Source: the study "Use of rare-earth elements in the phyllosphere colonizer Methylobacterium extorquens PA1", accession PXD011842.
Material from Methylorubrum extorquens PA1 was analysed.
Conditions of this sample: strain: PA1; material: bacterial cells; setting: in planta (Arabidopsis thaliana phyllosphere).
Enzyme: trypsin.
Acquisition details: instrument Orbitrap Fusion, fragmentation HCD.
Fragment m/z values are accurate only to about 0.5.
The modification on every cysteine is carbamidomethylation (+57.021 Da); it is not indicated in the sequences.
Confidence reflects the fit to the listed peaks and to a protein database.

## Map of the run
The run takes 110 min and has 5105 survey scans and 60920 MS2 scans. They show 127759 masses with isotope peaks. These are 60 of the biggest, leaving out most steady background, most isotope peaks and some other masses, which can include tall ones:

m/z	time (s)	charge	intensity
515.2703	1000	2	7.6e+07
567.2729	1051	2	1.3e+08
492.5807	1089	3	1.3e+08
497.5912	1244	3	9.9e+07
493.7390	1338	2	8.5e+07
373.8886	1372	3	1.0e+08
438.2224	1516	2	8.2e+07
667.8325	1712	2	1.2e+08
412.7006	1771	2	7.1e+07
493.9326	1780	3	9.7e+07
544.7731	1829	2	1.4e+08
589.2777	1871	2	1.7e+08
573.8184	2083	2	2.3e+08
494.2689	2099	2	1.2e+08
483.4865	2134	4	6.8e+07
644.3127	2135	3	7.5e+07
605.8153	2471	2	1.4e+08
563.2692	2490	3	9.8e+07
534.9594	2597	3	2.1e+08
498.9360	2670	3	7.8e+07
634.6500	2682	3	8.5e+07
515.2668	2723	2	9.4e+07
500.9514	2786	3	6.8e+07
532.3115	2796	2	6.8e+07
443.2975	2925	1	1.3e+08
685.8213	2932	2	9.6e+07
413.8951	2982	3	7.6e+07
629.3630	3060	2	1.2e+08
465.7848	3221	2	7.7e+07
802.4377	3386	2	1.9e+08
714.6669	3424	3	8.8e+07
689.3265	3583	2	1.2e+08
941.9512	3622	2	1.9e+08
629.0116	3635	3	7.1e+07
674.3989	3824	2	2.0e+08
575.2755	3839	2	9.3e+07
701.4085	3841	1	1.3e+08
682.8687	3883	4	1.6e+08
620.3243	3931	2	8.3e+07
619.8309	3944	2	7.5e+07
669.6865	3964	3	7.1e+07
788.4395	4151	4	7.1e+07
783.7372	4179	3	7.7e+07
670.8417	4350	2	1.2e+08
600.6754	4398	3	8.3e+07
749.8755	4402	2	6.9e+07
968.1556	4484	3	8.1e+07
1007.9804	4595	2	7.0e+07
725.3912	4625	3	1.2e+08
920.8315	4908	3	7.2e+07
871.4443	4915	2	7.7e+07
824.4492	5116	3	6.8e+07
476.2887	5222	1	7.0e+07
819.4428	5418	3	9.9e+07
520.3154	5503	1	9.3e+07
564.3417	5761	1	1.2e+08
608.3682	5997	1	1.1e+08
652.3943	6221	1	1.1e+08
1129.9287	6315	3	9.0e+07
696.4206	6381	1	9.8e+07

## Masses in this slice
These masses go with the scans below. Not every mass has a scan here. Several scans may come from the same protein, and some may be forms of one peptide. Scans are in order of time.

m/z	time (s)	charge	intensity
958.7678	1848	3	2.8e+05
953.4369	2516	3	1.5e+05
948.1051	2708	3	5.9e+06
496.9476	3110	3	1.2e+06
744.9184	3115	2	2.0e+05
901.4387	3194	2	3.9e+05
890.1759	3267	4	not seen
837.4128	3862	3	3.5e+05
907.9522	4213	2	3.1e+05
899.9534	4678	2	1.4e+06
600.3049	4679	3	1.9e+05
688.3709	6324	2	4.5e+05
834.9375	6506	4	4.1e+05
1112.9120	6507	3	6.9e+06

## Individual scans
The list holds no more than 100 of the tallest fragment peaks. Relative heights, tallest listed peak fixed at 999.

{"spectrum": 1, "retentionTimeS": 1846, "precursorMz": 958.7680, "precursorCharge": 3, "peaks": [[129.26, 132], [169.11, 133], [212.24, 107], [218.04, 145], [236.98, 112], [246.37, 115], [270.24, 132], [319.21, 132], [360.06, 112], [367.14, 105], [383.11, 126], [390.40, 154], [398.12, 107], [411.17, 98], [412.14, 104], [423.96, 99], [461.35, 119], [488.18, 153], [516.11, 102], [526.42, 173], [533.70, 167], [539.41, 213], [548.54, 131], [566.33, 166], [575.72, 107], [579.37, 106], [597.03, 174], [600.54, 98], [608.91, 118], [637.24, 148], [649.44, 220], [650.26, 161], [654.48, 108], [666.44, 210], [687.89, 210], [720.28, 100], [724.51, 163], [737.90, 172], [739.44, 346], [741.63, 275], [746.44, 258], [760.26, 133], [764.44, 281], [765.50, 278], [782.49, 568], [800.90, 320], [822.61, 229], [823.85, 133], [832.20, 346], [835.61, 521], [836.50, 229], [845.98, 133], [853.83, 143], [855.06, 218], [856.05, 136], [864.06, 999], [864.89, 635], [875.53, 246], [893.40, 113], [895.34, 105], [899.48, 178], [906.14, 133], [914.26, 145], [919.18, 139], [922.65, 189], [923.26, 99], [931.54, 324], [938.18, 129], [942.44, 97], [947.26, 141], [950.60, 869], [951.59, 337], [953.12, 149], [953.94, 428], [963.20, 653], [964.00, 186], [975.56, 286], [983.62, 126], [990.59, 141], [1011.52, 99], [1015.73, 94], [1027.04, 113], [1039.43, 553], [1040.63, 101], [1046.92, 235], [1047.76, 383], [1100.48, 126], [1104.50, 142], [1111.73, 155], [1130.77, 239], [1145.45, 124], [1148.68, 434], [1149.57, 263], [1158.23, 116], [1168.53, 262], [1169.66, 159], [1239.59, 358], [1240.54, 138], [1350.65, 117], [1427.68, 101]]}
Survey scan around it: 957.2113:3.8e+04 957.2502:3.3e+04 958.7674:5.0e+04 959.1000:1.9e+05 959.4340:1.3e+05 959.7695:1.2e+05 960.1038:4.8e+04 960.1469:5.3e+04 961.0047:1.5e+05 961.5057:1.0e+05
Top hit: GKPDGAAGGAPAPTPDM[+15.9949]QAEGM[+15.9949]ADTSAATAK - almost certain, 99%
Source protein: Pyruvate dehydrogenase E1 component subunit beta (pdhB, A0A2N9AQK6, Methylorubrum extorquens)
Interpreted peaks:
129.26 y(1)-H2O
319.21 y(3)
390.40 y(4)
398.12 b(4)
461.35 y(5)
526.42 b(6)
548.54 y(6)
579.37 b(7)-H2O
649.44 y(7)
654.48 b(8)
764.44 y(8)
782.49 b(10)
835.61 y(9)
836.50 y(9) 13C
864.06 y(17)++
938.18 b(21)-H2O++
947.26 b(21)++
950.60 b(12)
951.59 b(12) 13C
953.12 p-H2O+++
963.20 y(19)++
1039.43 y(11)
1040.63 y(11) 13C
1148.68 b(14)
1149.57 b(14) 13C
1168.53 y(12)
1169.66 y(12) 13C
1239.59 y(13)
1240.54 y(13) 13C
1350.65 y(14)-NH3

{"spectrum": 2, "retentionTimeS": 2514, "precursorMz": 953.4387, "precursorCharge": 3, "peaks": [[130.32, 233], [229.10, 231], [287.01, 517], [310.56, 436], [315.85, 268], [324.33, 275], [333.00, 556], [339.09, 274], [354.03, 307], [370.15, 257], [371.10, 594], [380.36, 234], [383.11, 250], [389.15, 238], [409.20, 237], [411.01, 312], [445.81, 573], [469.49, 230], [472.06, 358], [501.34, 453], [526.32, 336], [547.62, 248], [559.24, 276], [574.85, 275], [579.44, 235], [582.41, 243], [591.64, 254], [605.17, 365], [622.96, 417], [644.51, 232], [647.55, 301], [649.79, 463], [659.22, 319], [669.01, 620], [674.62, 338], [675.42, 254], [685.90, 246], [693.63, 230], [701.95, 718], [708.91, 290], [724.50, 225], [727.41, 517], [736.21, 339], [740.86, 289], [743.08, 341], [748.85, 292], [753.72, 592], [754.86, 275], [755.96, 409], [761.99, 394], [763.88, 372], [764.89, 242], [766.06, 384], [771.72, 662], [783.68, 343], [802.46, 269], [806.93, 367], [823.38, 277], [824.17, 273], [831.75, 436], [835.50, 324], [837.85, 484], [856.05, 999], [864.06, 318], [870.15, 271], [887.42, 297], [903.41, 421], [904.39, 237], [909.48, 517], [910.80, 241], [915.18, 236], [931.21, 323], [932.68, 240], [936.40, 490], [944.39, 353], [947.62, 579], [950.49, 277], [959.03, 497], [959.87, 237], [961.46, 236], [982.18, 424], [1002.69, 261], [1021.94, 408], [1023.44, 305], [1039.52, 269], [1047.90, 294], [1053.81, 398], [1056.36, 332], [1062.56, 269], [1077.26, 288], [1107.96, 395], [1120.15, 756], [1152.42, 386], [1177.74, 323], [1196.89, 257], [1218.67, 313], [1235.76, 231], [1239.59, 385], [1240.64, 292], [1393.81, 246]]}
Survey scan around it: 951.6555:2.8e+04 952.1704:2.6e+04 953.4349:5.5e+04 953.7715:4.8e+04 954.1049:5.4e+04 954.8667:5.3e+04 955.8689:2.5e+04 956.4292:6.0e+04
Compared with scan 1, this peptide measures about 15.99 Da lighter. Shared peaks include that scan's b(6), b(12), y(9), y(11) and y(13). Shifted by that mass, divided by the ion's charge: that scan's y(17)++ to 856.05.
Top hit: GKPDGAAGGAPAPTPDMQAEGM[+15.9949]ADTSAATAK - about even, 55% / GKPDGAAGGAPAPTPDM[+15.9949]QAEGMADTSAATAK - less likely, 30%
Localization is not certain.
Source protein: Pyruvate dehydrogenase E1 component subunit beta (pdhB, A0A2N9AQK6, Methylorubrum extorquens)
Interpreted peaks under the best match:
526.32 b(6)
574.85 b(14)++
740.86 y(15)-H2O++
835.50 y(9)
856.05 y(17)++
910.80 b(20)++
947.62 p-H2O+++
950.49 b(12)
1039.52 y(11)
1047.90 b(23)++
1239.59 y(13)
1240.64 y(13) 13C

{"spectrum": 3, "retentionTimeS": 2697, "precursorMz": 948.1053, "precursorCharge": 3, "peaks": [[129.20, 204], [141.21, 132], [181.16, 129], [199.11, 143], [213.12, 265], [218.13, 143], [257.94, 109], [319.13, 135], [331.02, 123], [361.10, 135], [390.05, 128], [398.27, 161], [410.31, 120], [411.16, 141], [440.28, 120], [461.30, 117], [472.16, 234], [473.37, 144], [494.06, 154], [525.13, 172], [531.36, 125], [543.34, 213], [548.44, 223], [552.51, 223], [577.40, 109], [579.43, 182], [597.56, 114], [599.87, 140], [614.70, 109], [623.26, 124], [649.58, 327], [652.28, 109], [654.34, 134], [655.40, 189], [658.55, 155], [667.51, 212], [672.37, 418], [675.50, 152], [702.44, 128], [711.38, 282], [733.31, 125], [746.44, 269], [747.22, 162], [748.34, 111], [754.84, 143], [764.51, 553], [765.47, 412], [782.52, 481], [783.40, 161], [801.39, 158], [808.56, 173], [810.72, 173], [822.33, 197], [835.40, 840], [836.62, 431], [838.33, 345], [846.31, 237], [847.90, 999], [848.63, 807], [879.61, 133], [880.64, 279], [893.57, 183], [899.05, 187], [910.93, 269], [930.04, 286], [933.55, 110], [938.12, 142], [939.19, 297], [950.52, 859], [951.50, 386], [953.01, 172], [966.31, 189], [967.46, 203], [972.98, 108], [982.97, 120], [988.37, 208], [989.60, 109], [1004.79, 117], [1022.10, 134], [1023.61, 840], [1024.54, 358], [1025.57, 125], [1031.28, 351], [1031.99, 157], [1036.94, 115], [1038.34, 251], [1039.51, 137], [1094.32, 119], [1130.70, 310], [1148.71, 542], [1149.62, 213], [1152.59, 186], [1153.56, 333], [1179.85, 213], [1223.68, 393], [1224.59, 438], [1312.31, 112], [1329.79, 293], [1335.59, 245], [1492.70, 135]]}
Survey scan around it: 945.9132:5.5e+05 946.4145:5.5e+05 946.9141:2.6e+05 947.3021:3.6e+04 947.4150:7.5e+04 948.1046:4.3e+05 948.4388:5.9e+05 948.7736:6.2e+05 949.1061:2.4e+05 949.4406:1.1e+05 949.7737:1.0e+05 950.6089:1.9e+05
Compared with scan 1, the neutral mass is about 31.99 Da lighter. Shared peaks include that scan's b(10), b(12), b(14), y(5), y(6), y(7), y(8) and y(9). Shifted by that mass, divided by the ion's charge: scan 1's y(17)++ to 847.90.
Top hit: GKPDGAAGGAPAPTPDMQAEGMADTSAATAK - almost certain, 99%
Source protein: Pyruvate dehydrogenase E1 component subunit beta (pdhB, A0A2N9AQK6, Methylorubrum extorquens)
Interpreted peaks:
129.20 y(1)-H2O
218.13 y(2)
398.27 b(4)
461.30 y(5)
531.36 y(6)-NH3
548.44 y(6)
579.43 b(7)-H2O
597.56 b(7)
649.58 y(7)
711.38 b(9)
746.44 b(17)++ or y(8)-H2O
764.51 y(8)
782.52 b(10)
783.40 b(10) 13C
810.72 b(18)++
835.40 y(9)
846.31 b(19)++
847.90 y(17)++
879.61 b(11)
930.04 b(21)-H2O++
933.55 b(12)-NH3
939.19 b(21)++
950.52 b(12)
951.50 b(12) 13C
1004.79 b(22)++
1023.61 y(11)
1024.54 y(11) 13C
1031.28 y(21)++
1130.70 b(14)-H2O
1148.71 b(14)
1149.62 b(14) 13C
1152.59 y(12)
1223.68 y(13)

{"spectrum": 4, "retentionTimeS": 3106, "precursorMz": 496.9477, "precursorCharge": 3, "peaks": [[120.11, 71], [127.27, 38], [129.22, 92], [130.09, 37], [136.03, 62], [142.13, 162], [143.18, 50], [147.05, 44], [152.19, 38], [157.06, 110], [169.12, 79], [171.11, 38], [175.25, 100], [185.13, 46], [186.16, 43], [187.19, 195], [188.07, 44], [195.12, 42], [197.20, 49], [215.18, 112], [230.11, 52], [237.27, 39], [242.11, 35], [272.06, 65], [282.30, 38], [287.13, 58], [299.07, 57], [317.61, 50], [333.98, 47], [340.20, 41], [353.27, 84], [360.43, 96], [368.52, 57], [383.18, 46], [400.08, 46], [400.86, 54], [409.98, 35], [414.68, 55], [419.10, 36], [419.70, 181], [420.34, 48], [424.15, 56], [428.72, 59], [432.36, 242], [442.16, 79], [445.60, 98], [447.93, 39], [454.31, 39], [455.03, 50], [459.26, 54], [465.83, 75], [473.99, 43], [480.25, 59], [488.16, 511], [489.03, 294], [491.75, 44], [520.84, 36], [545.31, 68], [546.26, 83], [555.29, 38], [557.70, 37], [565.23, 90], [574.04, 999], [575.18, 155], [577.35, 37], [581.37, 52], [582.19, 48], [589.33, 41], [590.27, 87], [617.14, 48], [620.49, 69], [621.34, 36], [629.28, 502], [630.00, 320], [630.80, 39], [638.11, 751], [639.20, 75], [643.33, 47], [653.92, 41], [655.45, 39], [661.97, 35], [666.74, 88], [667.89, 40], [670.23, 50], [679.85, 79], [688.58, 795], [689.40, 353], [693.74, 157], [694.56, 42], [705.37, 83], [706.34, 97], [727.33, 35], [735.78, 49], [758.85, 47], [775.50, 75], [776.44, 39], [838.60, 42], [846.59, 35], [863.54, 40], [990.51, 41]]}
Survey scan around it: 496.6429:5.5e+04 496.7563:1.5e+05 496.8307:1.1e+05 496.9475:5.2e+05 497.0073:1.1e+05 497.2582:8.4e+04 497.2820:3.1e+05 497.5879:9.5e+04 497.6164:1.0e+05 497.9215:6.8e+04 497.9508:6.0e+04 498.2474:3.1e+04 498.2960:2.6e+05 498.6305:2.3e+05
Top hit: ITQGLLQEFGARR - almost certain, 99%
Source protein: Pyruvate dehydrogenase E1 component subunit beta (pdhB, A0A2N9AQK6, Methylorubrum extorquens)
Interpreted peaks:
120.11 F immonium
157.06 y(1)-H2O
175.25 y(1)
187.19 a(2)
215.18 b(2)
432.36 y(7)++
459.26 y(4)
574.04 y(10)++
638.11 y(11)++
688.58 y(12)++
863.54 y(7)

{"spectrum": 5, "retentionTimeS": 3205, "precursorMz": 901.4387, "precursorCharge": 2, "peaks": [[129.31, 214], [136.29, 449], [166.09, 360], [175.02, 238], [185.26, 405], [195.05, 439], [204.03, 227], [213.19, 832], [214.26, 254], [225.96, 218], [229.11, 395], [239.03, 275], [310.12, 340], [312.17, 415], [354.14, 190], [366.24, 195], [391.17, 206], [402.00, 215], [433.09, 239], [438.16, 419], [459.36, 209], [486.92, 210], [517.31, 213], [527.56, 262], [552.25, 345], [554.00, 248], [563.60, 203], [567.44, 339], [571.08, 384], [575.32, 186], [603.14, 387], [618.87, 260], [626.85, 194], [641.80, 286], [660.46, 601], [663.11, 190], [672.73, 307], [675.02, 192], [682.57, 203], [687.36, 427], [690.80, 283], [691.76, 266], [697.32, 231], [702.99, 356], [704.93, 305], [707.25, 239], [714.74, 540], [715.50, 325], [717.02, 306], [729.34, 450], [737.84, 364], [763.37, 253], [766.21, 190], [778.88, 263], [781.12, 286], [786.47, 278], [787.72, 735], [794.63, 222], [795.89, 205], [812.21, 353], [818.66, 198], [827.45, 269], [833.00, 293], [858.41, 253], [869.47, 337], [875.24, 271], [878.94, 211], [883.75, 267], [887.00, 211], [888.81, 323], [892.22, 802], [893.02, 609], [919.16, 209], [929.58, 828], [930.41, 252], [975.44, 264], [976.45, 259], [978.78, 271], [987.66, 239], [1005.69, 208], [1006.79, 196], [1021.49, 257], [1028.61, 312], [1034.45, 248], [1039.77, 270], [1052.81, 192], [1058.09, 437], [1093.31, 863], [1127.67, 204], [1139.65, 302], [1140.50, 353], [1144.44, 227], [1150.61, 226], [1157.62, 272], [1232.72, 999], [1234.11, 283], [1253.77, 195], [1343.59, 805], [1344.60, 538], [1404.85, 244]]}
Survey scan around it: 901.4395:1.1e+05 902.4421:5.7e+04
Top hit: VLVM[+15.9949]GEEVAEYQGAYK - almost certain, 99%
Source protein: Pyruvate dehydrogenase E1 component subunit beta (pdhB, A0A2N9AQK6, Methylorubrum extorquens)
Interpreted peaks:
185.26 a(2)
195.05 b(2)-H2O
213.19 b(2)
310.12 y(2)
312.17 b(3)
438.16 y(4)
459.36 b(4)
729.34 y(6)
858.41 y(7)
892.22 p-H2O++
929.58 y(8)
930.41 y(8) 13C
1028.61 y(9)
1157.62 y(10)
1343.59 y(12)
1344.60 y(12) 13C

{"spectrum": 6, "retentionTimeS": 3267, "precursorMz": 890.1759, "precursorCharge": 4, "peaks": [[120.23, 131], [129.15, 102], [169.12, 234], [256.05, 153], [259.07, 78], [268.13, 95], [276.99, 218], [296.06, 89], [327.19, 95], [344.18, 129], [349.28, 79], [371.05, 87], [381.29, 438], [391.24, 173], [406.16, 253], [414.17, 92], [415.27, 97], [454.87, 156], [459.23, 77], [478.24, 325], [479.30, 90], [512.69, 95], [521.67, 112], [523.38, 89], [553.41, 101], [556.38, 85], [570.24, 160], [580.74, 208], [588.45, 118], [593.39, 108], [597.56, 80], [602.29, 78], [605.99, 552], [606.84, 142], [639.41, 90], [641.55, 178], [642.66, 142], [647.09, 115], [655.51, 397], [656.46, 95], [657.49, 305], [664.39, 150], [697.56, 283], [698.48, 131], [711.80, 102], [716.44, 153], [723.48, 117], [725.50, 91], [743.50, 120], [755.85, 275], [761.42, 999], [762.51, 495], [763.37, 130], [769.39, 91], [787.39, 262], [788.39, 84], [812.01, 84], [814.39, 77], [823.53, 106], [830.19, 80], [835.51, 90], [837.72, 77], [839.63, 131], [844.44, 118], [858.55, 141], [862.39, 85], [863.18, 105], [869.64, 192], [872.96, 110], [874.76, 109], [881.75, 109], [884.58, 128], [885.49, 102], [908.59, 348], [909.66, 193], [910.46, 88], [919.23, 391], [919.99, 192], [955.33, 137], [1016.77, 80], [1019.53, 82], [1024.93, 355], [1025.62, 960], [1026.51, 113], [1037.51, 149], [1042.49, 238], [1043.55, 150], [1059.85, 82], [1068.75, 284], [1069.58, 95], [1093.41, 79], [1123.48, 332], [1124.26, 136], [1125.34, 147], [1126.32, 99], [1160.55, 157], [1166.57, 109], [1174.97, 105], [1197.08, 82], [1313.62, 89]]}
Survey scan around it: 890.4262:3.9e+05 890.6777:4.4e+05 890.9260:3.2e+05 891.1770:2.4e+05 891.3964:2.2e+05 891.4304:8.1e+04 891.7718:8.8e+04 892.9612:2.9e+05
Top hit: TGDDAQKAPASPAIITN[+0.9840]KAPDPVMEEFPADSPM[+15.9949]K with an M+1 precursor - highly likely, 85% / another sequence or form - less likely, 15%
Source protein: Pyruvate dehydrogenase E1 component subunit beta (pdhB, A0A2N9AQK6, Methylorubrum extorquens)
Interpreted peaks:
120.23 F immonium
129.15 y(1)-H2O
381.29 y(7)++
391.24 y(3)
454.87 y(8)++
478.24 y(4)
479.30 y(4) 13C
570.24 b(6)-H2O or b(12)++
593.39 y(5)
605.99 b(13)++
664.39 y(6)
716.44 b(7)
761.42 y(7)
762.51 y(7) 13C
769.39 b(8)-H2O or b(16)++
787.39 b(8)
788.39 b(8) 13C
908.59 y(8)
909.66 y(8) 13C
1037.51 y(9)
1042.49 b(11)
1043.55 b(11) 13C
1166.57 y(10)

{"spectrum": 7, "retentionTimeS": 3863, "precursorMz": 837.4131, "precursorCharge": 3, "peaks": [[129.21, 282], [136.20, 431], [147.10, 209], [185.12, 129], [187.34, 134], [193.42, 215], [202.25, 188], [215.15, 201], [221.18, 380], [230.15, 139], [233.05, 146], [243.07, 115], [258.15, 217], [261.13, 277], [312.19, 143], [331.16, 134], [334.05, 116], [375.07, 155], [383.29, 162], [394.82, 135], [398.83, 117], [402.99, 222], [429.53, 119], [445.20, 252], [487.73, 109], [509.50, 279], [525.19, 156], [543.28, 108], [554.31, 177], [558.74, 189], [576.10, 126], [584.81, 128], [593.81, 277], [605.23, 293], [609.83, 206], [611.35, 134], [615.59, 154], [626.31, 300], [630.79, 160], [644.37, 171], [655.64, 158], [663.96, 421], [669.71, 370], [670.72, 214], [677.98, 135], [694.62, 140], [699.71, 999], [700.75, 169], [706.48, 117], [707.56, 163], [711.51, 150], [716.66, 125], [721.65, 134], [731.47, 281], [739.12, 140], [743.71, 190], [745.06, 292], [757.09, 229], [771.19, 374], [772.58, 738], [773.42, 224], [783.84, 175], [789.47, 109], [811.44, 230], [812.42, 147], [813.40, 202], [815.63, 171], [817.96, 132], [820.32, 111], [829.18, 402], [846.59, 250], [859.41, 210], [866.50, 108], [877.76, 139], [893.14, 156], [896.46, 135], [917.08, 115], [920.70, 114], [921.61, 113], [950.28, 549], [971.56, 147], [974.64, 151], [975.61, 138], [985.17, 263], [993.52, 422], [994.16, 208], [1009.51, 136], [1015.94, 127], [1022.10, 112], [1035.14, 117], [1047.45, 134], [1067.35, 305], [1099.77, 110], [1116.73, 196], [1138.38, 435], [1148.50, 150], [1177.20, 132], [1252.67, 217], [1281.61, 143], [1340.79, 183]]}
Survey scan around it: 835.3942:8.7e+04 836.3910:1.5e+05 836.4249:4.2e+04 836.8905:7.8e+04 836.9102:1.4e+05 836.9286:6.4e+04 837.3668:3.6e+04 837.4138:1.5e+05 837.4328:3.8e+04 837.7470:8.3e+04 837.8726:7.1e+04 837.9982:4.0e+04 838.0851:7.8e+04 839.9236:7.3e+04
Top hit: TLYM[+15.9949]SGGQLGCPIVFRGPN[+0.9840]GAAAR - highly likely, 95%
Source protein: Pyruvate dehydrogenase E1 component subunit beta (pdhB, A0A2N9AQK6, Methylorubrum extorquens)
Interpreted peaks:
136.20 Y immonium
215.15 b(2)
445.20 y(5)
525.19 b(4)
543.28 y(6)-NH3
615.59 y(12)++
663.96 y(13)++
772.58 y(15)++
829.18 y(16)++
893.14 y(17)++
950.28 y(19)++
993.52 y(20)++
1067.35 y(21)++
1116.73 y(11)
1148.50 y(22)++
1281.61 b(12)

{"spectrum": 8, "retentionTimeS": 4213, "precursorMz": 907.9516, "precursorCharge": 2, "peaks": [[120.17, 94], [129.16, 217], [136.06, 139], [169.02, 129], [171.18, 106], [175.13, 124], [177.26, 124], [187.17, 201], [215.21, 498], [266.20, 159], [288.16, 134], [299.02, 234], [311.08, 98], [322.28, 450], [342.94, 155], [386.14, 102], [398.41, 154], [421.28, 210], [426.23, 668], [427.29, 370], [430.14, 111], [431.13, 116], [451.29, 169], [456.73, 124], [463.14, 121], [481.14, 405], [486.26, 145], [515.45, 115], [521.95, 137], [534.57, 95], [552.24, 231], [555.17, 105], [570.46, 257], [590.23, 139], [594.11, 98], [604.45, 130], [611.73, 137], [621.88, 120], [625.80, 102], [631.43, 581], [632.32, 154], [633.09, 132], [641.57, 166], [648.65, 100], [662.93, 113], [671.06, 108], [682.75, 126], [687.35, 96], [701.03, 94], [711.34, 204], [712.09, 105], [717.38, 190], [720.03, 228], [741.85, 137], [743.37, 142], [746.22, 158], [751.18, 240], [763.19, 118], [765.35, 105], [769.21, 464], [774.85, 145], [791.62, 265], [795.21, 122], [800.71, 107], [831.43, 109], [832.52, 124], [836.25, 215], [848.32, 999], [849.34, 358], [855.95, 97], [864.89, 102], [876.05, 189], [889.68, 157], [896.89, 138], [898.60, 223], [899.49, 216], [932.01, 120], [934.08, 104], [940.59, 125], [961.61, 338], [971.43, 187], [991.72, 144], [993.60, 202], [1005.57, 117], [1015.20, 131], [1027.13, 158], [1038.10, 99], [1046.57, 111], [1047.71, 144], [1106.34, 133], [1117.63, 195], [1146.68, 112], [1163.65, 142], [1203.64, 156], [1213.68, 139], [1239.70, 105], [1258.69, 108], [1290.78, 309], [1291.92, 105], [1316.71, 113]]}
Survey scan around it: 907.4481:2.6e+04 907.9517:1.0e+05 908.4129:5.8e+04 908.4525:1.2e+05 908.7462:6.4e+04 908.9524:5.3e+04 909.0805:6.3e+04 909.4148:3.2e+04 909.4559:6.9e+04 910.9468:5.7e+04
Relative to scan 7, this peptide measures about 695.33 Da lighter. Shared peaks include scan 7's b(2). Shifted by that mass, divided by the ion's charge: that scan's y(11) to 421.28 (y(3) here), y(16)++ to 481.14 (y(8)++ here).
Top hit: TLYM[+15.9949]SGGQLGCPIVFR - almost certain, 99%
Source protein: Pyruvate dehydrogenase E1 component subunit beta (pdhB, A0A2N9AQK6, Methylorubrum extorquens)
Interpreted peaks:
120.17 F immonium
136.06 Y immonium
175.13 y(1)
187.17 a(2)
215.21 b(2)
322.28 y(2)
421.28 y(3)
481.14 y(8)++
631.43 y(5)
632.32 y(5) 13C
791.62 y(6)
831.43 y(7)-NH3
848.32 y(7)
849.34 y(7) 13C
961.61 y(8)
1146.68 y(10)
1203.64 y(11)
1290.78 y(12)
1291.92 y(12) 13C

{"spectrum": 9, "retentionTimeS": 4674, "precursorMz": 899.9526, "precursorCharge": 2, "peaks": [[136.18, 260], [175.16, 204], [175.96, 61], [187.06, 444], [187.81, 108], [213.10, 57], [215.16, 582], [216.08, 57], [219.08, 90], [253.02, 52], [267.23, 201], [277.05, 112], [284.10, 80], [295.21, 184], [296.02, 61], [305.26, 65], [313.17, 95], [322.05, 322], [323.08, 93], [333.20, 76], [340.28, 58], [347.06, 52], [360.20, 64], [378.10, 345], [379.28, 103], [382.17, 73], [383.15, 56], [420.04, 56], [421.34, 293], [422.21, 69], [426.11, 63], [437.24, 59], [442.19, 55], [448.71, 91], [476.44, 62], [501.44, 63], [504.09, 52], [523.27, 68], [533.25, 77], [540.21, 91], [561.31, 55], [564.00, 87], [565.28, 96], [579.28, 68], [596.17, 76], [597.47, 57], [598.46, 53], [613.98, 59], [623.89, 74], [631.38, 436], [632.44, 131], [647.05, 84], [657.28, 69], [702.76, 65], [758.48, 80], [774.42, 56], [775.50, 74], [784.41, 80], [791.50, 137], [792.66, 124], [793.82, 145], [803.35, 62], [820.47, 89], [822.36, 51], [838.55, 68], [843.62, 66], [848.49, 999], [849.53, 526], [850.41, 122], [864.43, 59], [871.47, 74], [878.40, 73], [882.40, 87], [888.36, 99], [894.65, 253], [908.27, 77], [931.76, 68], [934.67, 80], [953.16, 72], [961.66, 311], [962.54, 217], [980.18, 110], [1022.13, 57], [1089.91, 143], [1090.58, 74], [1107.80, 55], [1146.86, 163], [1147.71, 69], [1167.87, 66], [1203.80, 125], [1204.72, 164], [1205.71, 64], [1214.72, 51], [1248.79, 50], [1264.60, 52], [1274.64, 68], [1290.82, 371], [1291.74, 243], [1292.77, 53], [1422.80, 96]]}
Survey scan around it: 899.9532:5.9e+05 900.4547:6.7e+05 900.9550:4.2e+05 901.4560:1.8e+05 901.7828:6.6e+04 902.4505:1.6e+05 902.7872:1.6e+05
Against scan 8, this peptide measures about 16.00 Da lighter. Recurring here: that scan's y(3), y(5), y(6), y(7), y(8), y(10), y(11) and y(12).
Top hit: TLYMSGGQLGCPIVFR - almost certain, 99%
Source protein: Pyruvate dehydrogenase E1 component subunit beta (pdhB, A0A2N9AQK6, Methylorubrum extorquens)
Interpreted peaks:
136.18 Y immonium
175.16 y(1)
187.06 a(2)
215.16 b(2)
305.26 y(2)-NH3
322.05 y(2)
360.20 b(3)-H2O
378.10 b(3)
379.28 b(3) 13C
421.34 y(3)
422.21 y(3) 13C
596.17 b(5)
631.38 y(5)
632.44 y(5) 13C
774.42 y(6)-NH3
791.50 y(6)
820.47 b(8)-H2O
838.55 b(8)
848.49 y(7)
849.53 y(7) 13C
961.66 y(8)
962.54 y(8) 13C
1146.86 y(10)
1147.71 y(10) 13C
1203.80 y(11)
1290.82 y(12)
1291.74 y(12) 13C

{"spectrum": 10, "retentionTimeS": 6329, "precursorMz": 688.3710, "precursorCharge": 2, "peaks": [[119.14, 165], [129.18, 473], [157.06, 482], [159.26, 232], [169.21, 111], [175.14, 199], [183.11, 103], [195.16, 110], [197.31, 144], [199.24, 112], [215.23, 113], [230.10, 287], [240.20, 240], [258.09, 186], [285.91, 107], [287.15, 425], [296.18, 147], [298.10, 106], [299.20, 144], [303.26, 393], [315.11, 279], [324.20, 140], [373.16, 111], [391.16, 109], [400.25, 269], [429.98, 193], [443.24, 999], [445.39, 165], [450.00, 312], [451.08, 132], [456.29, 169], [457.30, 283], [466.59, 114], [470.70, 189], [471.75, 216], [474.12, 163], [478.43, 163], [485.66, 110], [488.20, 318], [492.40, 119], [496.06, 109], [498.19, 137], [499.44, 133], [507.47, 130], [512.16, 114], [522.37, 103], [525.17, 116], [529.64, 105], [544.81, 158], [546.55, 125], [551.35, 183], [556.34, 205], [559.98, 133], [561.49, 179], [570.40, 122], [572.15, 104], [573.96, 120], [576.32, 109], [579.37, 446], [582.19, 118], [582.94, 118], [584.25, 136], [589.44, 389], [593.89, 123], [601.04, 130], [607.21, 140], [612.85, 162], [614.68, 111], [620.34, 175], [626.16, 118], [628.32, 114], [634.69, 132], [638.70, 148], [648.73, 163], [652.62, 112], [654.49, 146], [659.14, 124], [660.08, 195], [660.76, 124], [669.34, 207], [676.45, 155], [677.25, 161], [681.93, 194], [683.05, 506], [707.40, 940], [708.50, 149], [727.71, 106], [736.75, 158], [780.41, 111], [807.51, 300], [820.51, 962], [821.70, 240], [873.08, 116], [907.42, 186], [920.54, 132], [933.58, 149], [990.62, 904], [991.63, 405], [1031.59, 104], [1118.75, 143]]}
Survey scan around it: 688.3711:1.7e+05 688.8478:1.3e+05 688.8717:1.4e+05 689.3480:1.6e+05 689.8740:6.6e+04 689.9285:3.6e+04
Top hit: [+43.0058]-ITQGLLQEFGAR - highly likely, 85% / another sequence or form - less likely, 15%
Source protein: Pyruvate dehydrogenase E1 component subunit beta (pdhB, A0A2N9AQK6, Methylorubrum extorquens)
Interpreted peaks:
129.18 a(1)
157.06 b(1)
175.14 y(1)
230.10 a(2)
240.20 b(2)-H2O
258.09 b(2)
303.26 y(3)
443.24 b(4)
556.34 b(5)
559.98 y(10)++
579.37 y(5)
669.34 b(6)
707.40 y(6)
708.50 y(6) 13C
820.51 y(7)
821.70 y(7) 13C
933.58 y(8)
990.62 y(9)
991.63 y(9) 13C
1118.75 y(10)

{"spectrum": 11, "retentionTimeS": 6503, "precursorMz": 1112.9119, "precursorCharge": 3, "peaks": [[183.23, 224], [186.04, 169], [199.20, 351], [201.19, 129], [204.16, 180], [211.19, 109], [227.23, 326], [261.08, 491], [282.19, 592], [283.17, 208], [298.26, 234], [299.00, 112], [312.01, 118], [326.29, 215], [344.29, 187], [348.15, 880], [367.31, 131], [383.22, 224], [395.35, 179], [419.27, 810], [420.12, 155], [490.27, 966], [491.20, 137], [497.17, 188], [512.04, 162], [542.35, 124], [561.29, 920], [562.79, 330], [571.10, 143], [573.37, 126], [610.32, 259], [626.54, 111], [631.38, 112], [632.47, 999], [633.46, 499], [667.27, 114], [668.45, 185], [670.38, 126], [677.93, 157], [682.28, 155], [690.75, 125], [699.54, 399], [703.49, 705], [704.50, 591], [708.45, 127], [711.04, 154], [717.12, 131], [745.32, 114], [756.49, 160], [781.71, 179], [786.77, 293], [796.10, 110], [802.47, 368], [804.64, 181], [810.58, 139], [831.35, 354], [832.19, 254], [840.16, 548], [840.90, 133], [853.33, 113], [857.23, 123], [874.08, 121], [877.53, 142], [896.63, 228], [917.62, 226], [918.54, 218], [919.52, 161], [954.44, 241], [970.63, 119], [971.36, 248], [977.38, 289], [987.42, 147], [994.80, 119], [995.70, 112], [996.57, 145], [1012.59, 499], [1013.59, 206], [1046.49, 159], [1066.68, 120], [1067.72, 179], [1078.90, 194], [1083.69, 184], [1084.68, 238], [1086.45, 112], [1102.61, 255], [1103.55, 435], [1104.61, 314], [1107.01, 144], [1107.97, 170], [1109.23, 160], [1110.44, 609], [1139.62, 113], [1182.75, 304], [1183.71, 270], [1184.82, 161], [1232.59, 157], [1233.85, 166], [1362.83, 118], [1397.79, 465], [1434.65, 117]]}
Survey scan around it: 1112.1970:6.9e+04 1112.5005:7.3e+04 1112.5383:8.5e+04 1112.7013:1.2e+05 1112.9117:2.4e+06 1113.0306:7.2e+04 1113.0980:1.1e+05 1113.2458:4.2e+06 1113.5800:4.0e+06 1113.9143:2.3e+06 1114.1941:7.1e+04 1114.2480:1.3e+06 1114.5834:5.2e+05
Top hit: ILVADGTENVAVNTPIAIIAEEGEDVAAAAASGGK - almost certain, 99%
Source protein: Pyruvate dehydrogenase E1 component subunit beta (pdhB, A0A2N9AQK6, Methylorubrum extorquens)
Interpreted peaks:
199.20 a(2)
204.16 y(2)
227.23 b(2)
261.08 y(3)
298.26 a(3)
326.29 b(3)
348.15 y(4)
419.27 y(5)
420.12 y(5) 13C
490.27 y(6)
491.20 y(6) 13C
561.29 y(7)
632.47 y(8)
633.46 y(8) 13C
670.38 b(7)
699.54 b(14)++
703.49 y(9)
717.12 y(16)++
802.47 y(10)
840.16 b(17)++
896.63 b(18)++
917.62 y(11)
970.63 y(21)++
1012.59 b(10)
1013.59 b(10) 13C
1046.49 y(12)
1083.69 b(11)
1103.55 y(13)
1104.61 y(13) 13C
1107.01 p-H2O+++
1182.75 b(12)
1183.71 b(12) 13C
1232.59 y(14)
1397.79 b(14)

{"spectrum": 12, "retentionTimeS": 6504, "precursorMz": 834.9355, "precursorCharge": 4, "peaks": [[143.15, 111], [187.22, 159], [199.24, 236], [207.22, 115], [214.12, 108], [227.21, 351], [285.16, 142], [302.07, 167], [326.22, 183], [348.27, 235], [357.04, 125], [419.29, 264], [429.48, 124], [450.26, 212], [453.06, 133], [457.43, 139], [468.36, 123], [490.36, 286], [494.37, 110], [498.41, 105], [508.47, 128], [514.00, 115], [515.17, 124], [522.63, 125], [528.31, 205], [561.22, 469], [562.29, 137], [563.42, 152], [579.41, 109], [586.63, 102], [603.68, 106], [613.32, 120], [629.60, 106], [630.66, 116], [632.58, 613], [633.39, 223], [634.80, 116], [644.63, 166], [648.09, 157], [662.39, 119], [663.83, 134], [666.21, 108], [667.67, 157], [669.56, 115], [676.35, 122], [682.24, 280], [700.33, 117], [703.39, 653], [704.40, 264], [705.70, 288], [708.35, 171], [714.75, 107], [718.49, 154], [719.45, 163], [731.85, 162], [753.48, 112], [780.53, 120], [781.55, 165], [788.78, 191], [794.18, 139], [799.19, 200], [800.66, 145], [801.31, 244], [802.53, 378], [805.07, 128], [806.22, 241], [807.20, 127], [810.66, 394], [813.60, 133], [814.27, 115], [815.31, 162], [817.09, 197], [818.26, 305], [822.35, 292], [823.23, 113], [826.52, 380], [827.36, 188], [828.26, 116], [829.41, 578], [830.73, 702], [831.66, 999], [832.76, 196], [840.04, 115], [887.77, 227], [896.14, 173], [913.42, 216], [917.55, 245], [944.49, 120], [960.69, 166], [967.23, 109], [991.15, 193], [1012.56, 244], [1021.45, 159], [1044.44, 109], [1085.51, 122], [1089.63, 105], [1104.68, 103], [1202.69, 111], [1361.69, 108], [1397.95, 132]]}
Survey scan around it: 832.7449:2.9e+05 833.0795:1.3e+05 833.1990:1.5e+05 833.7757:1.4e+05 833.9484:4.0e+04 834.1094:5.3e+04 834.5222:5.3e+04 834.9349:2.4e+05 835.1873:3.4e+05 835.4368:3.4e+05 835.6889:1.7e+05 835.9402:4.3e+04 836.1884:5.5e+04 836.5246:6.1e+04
The same neutral mass as scan 11, at another charge and at about the same time. Shared peaks include scan 11's y(4), y(5), y(6), y(7), y(8), y(9), y(10) and y(11).
Top hit: ILVADGTENVAVNTPIAIIAEEGEDVAAAAASGGK - highly likely, 90%
Source protein: Pyruvate dehydrogenase E1 component subunit beta (pdhB, A0A2N9AQK6, Methylorubrum extorquens)
Interpreted peaks:
187.22 y(2)-NH3
227.21 b(2)
326.22 b(3)
348.27 y(4)
419.29 y(5)
490.36 y(6)
494.37 b(5)-H2O
561.22 y(7)
562.29 y(7) 13C
632.58 y(8)
633.39 y(8) 13C
703.39 y(9)
704.40 y(9) 13C
802.53 y(10)
830.73 p-H2O++++
840.04 b(17)++
917.55 y(11)
1012.56 b(10)
1361.69 y(15)

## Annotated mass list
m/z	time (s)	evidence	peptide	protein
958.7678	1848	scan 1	GKPDGAAGGAPAPTPDM[+15.9949]QAEGM[+15.9949]ADTSAATAK	pdhB
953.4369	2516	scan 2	GKPDGAAGGAPAPTPDMQAEGM[+15.9949]ADTSAATAK (site uncertain)	pdhB
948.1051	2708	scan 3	GKPDGAAGGAPAPTPDMQAEGMADTSAATAK	pdhB
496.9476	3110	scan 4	ITQGLLQEFGARR	pdhB
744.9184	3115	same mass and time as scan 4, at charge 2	ITQGLLQEFGARR	pdhB
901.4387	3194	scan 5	VLVM[+15.9949]GEEVAEYQGAYK	pdhB
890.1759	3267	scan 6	TGDDAQKAPASPAIITN[+0.9840]KAPDPVMEEFPADSPM[+15.9949]K with an M+1 precursor	pdhB
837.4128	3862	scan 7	TLYM[+15.9949]SGGQLGCPIVFRGPN[+0.9840]GAAAR	pdhB
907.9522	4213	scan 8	TLYM[+15.9949]SGGQLGCPIVFR	pdhB
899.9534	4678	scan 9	TLYMSGGQLGCPIVFR	pdhB
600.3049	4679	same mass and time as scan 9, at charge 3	TLYMSGGQLGCPIVFR	pdhB
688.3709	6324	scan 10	[+43.0058]-ITQGLLQEFGAR	pdhB
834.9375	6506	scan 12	ILVADGTENVAVNTPIAIIAEEGEDVAAAAASGGK	pdhB
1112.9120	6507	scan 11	ILVADGTENVAVNTPIAIIAEEGEDVAAAAASGGK	pdhB

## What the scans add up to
- Scans 1, 2, 3, 4, 5, 6, 7, 8, 9, 10, 11 and 12: 8 peptides of Pyruvate dehydrogenase E1 component subunit beta (pdhB, A0A2N9AQK6, Methylorubrum extorquens). These scans cover residues 59-158, 180-208 and 257-280 of its 482 residues.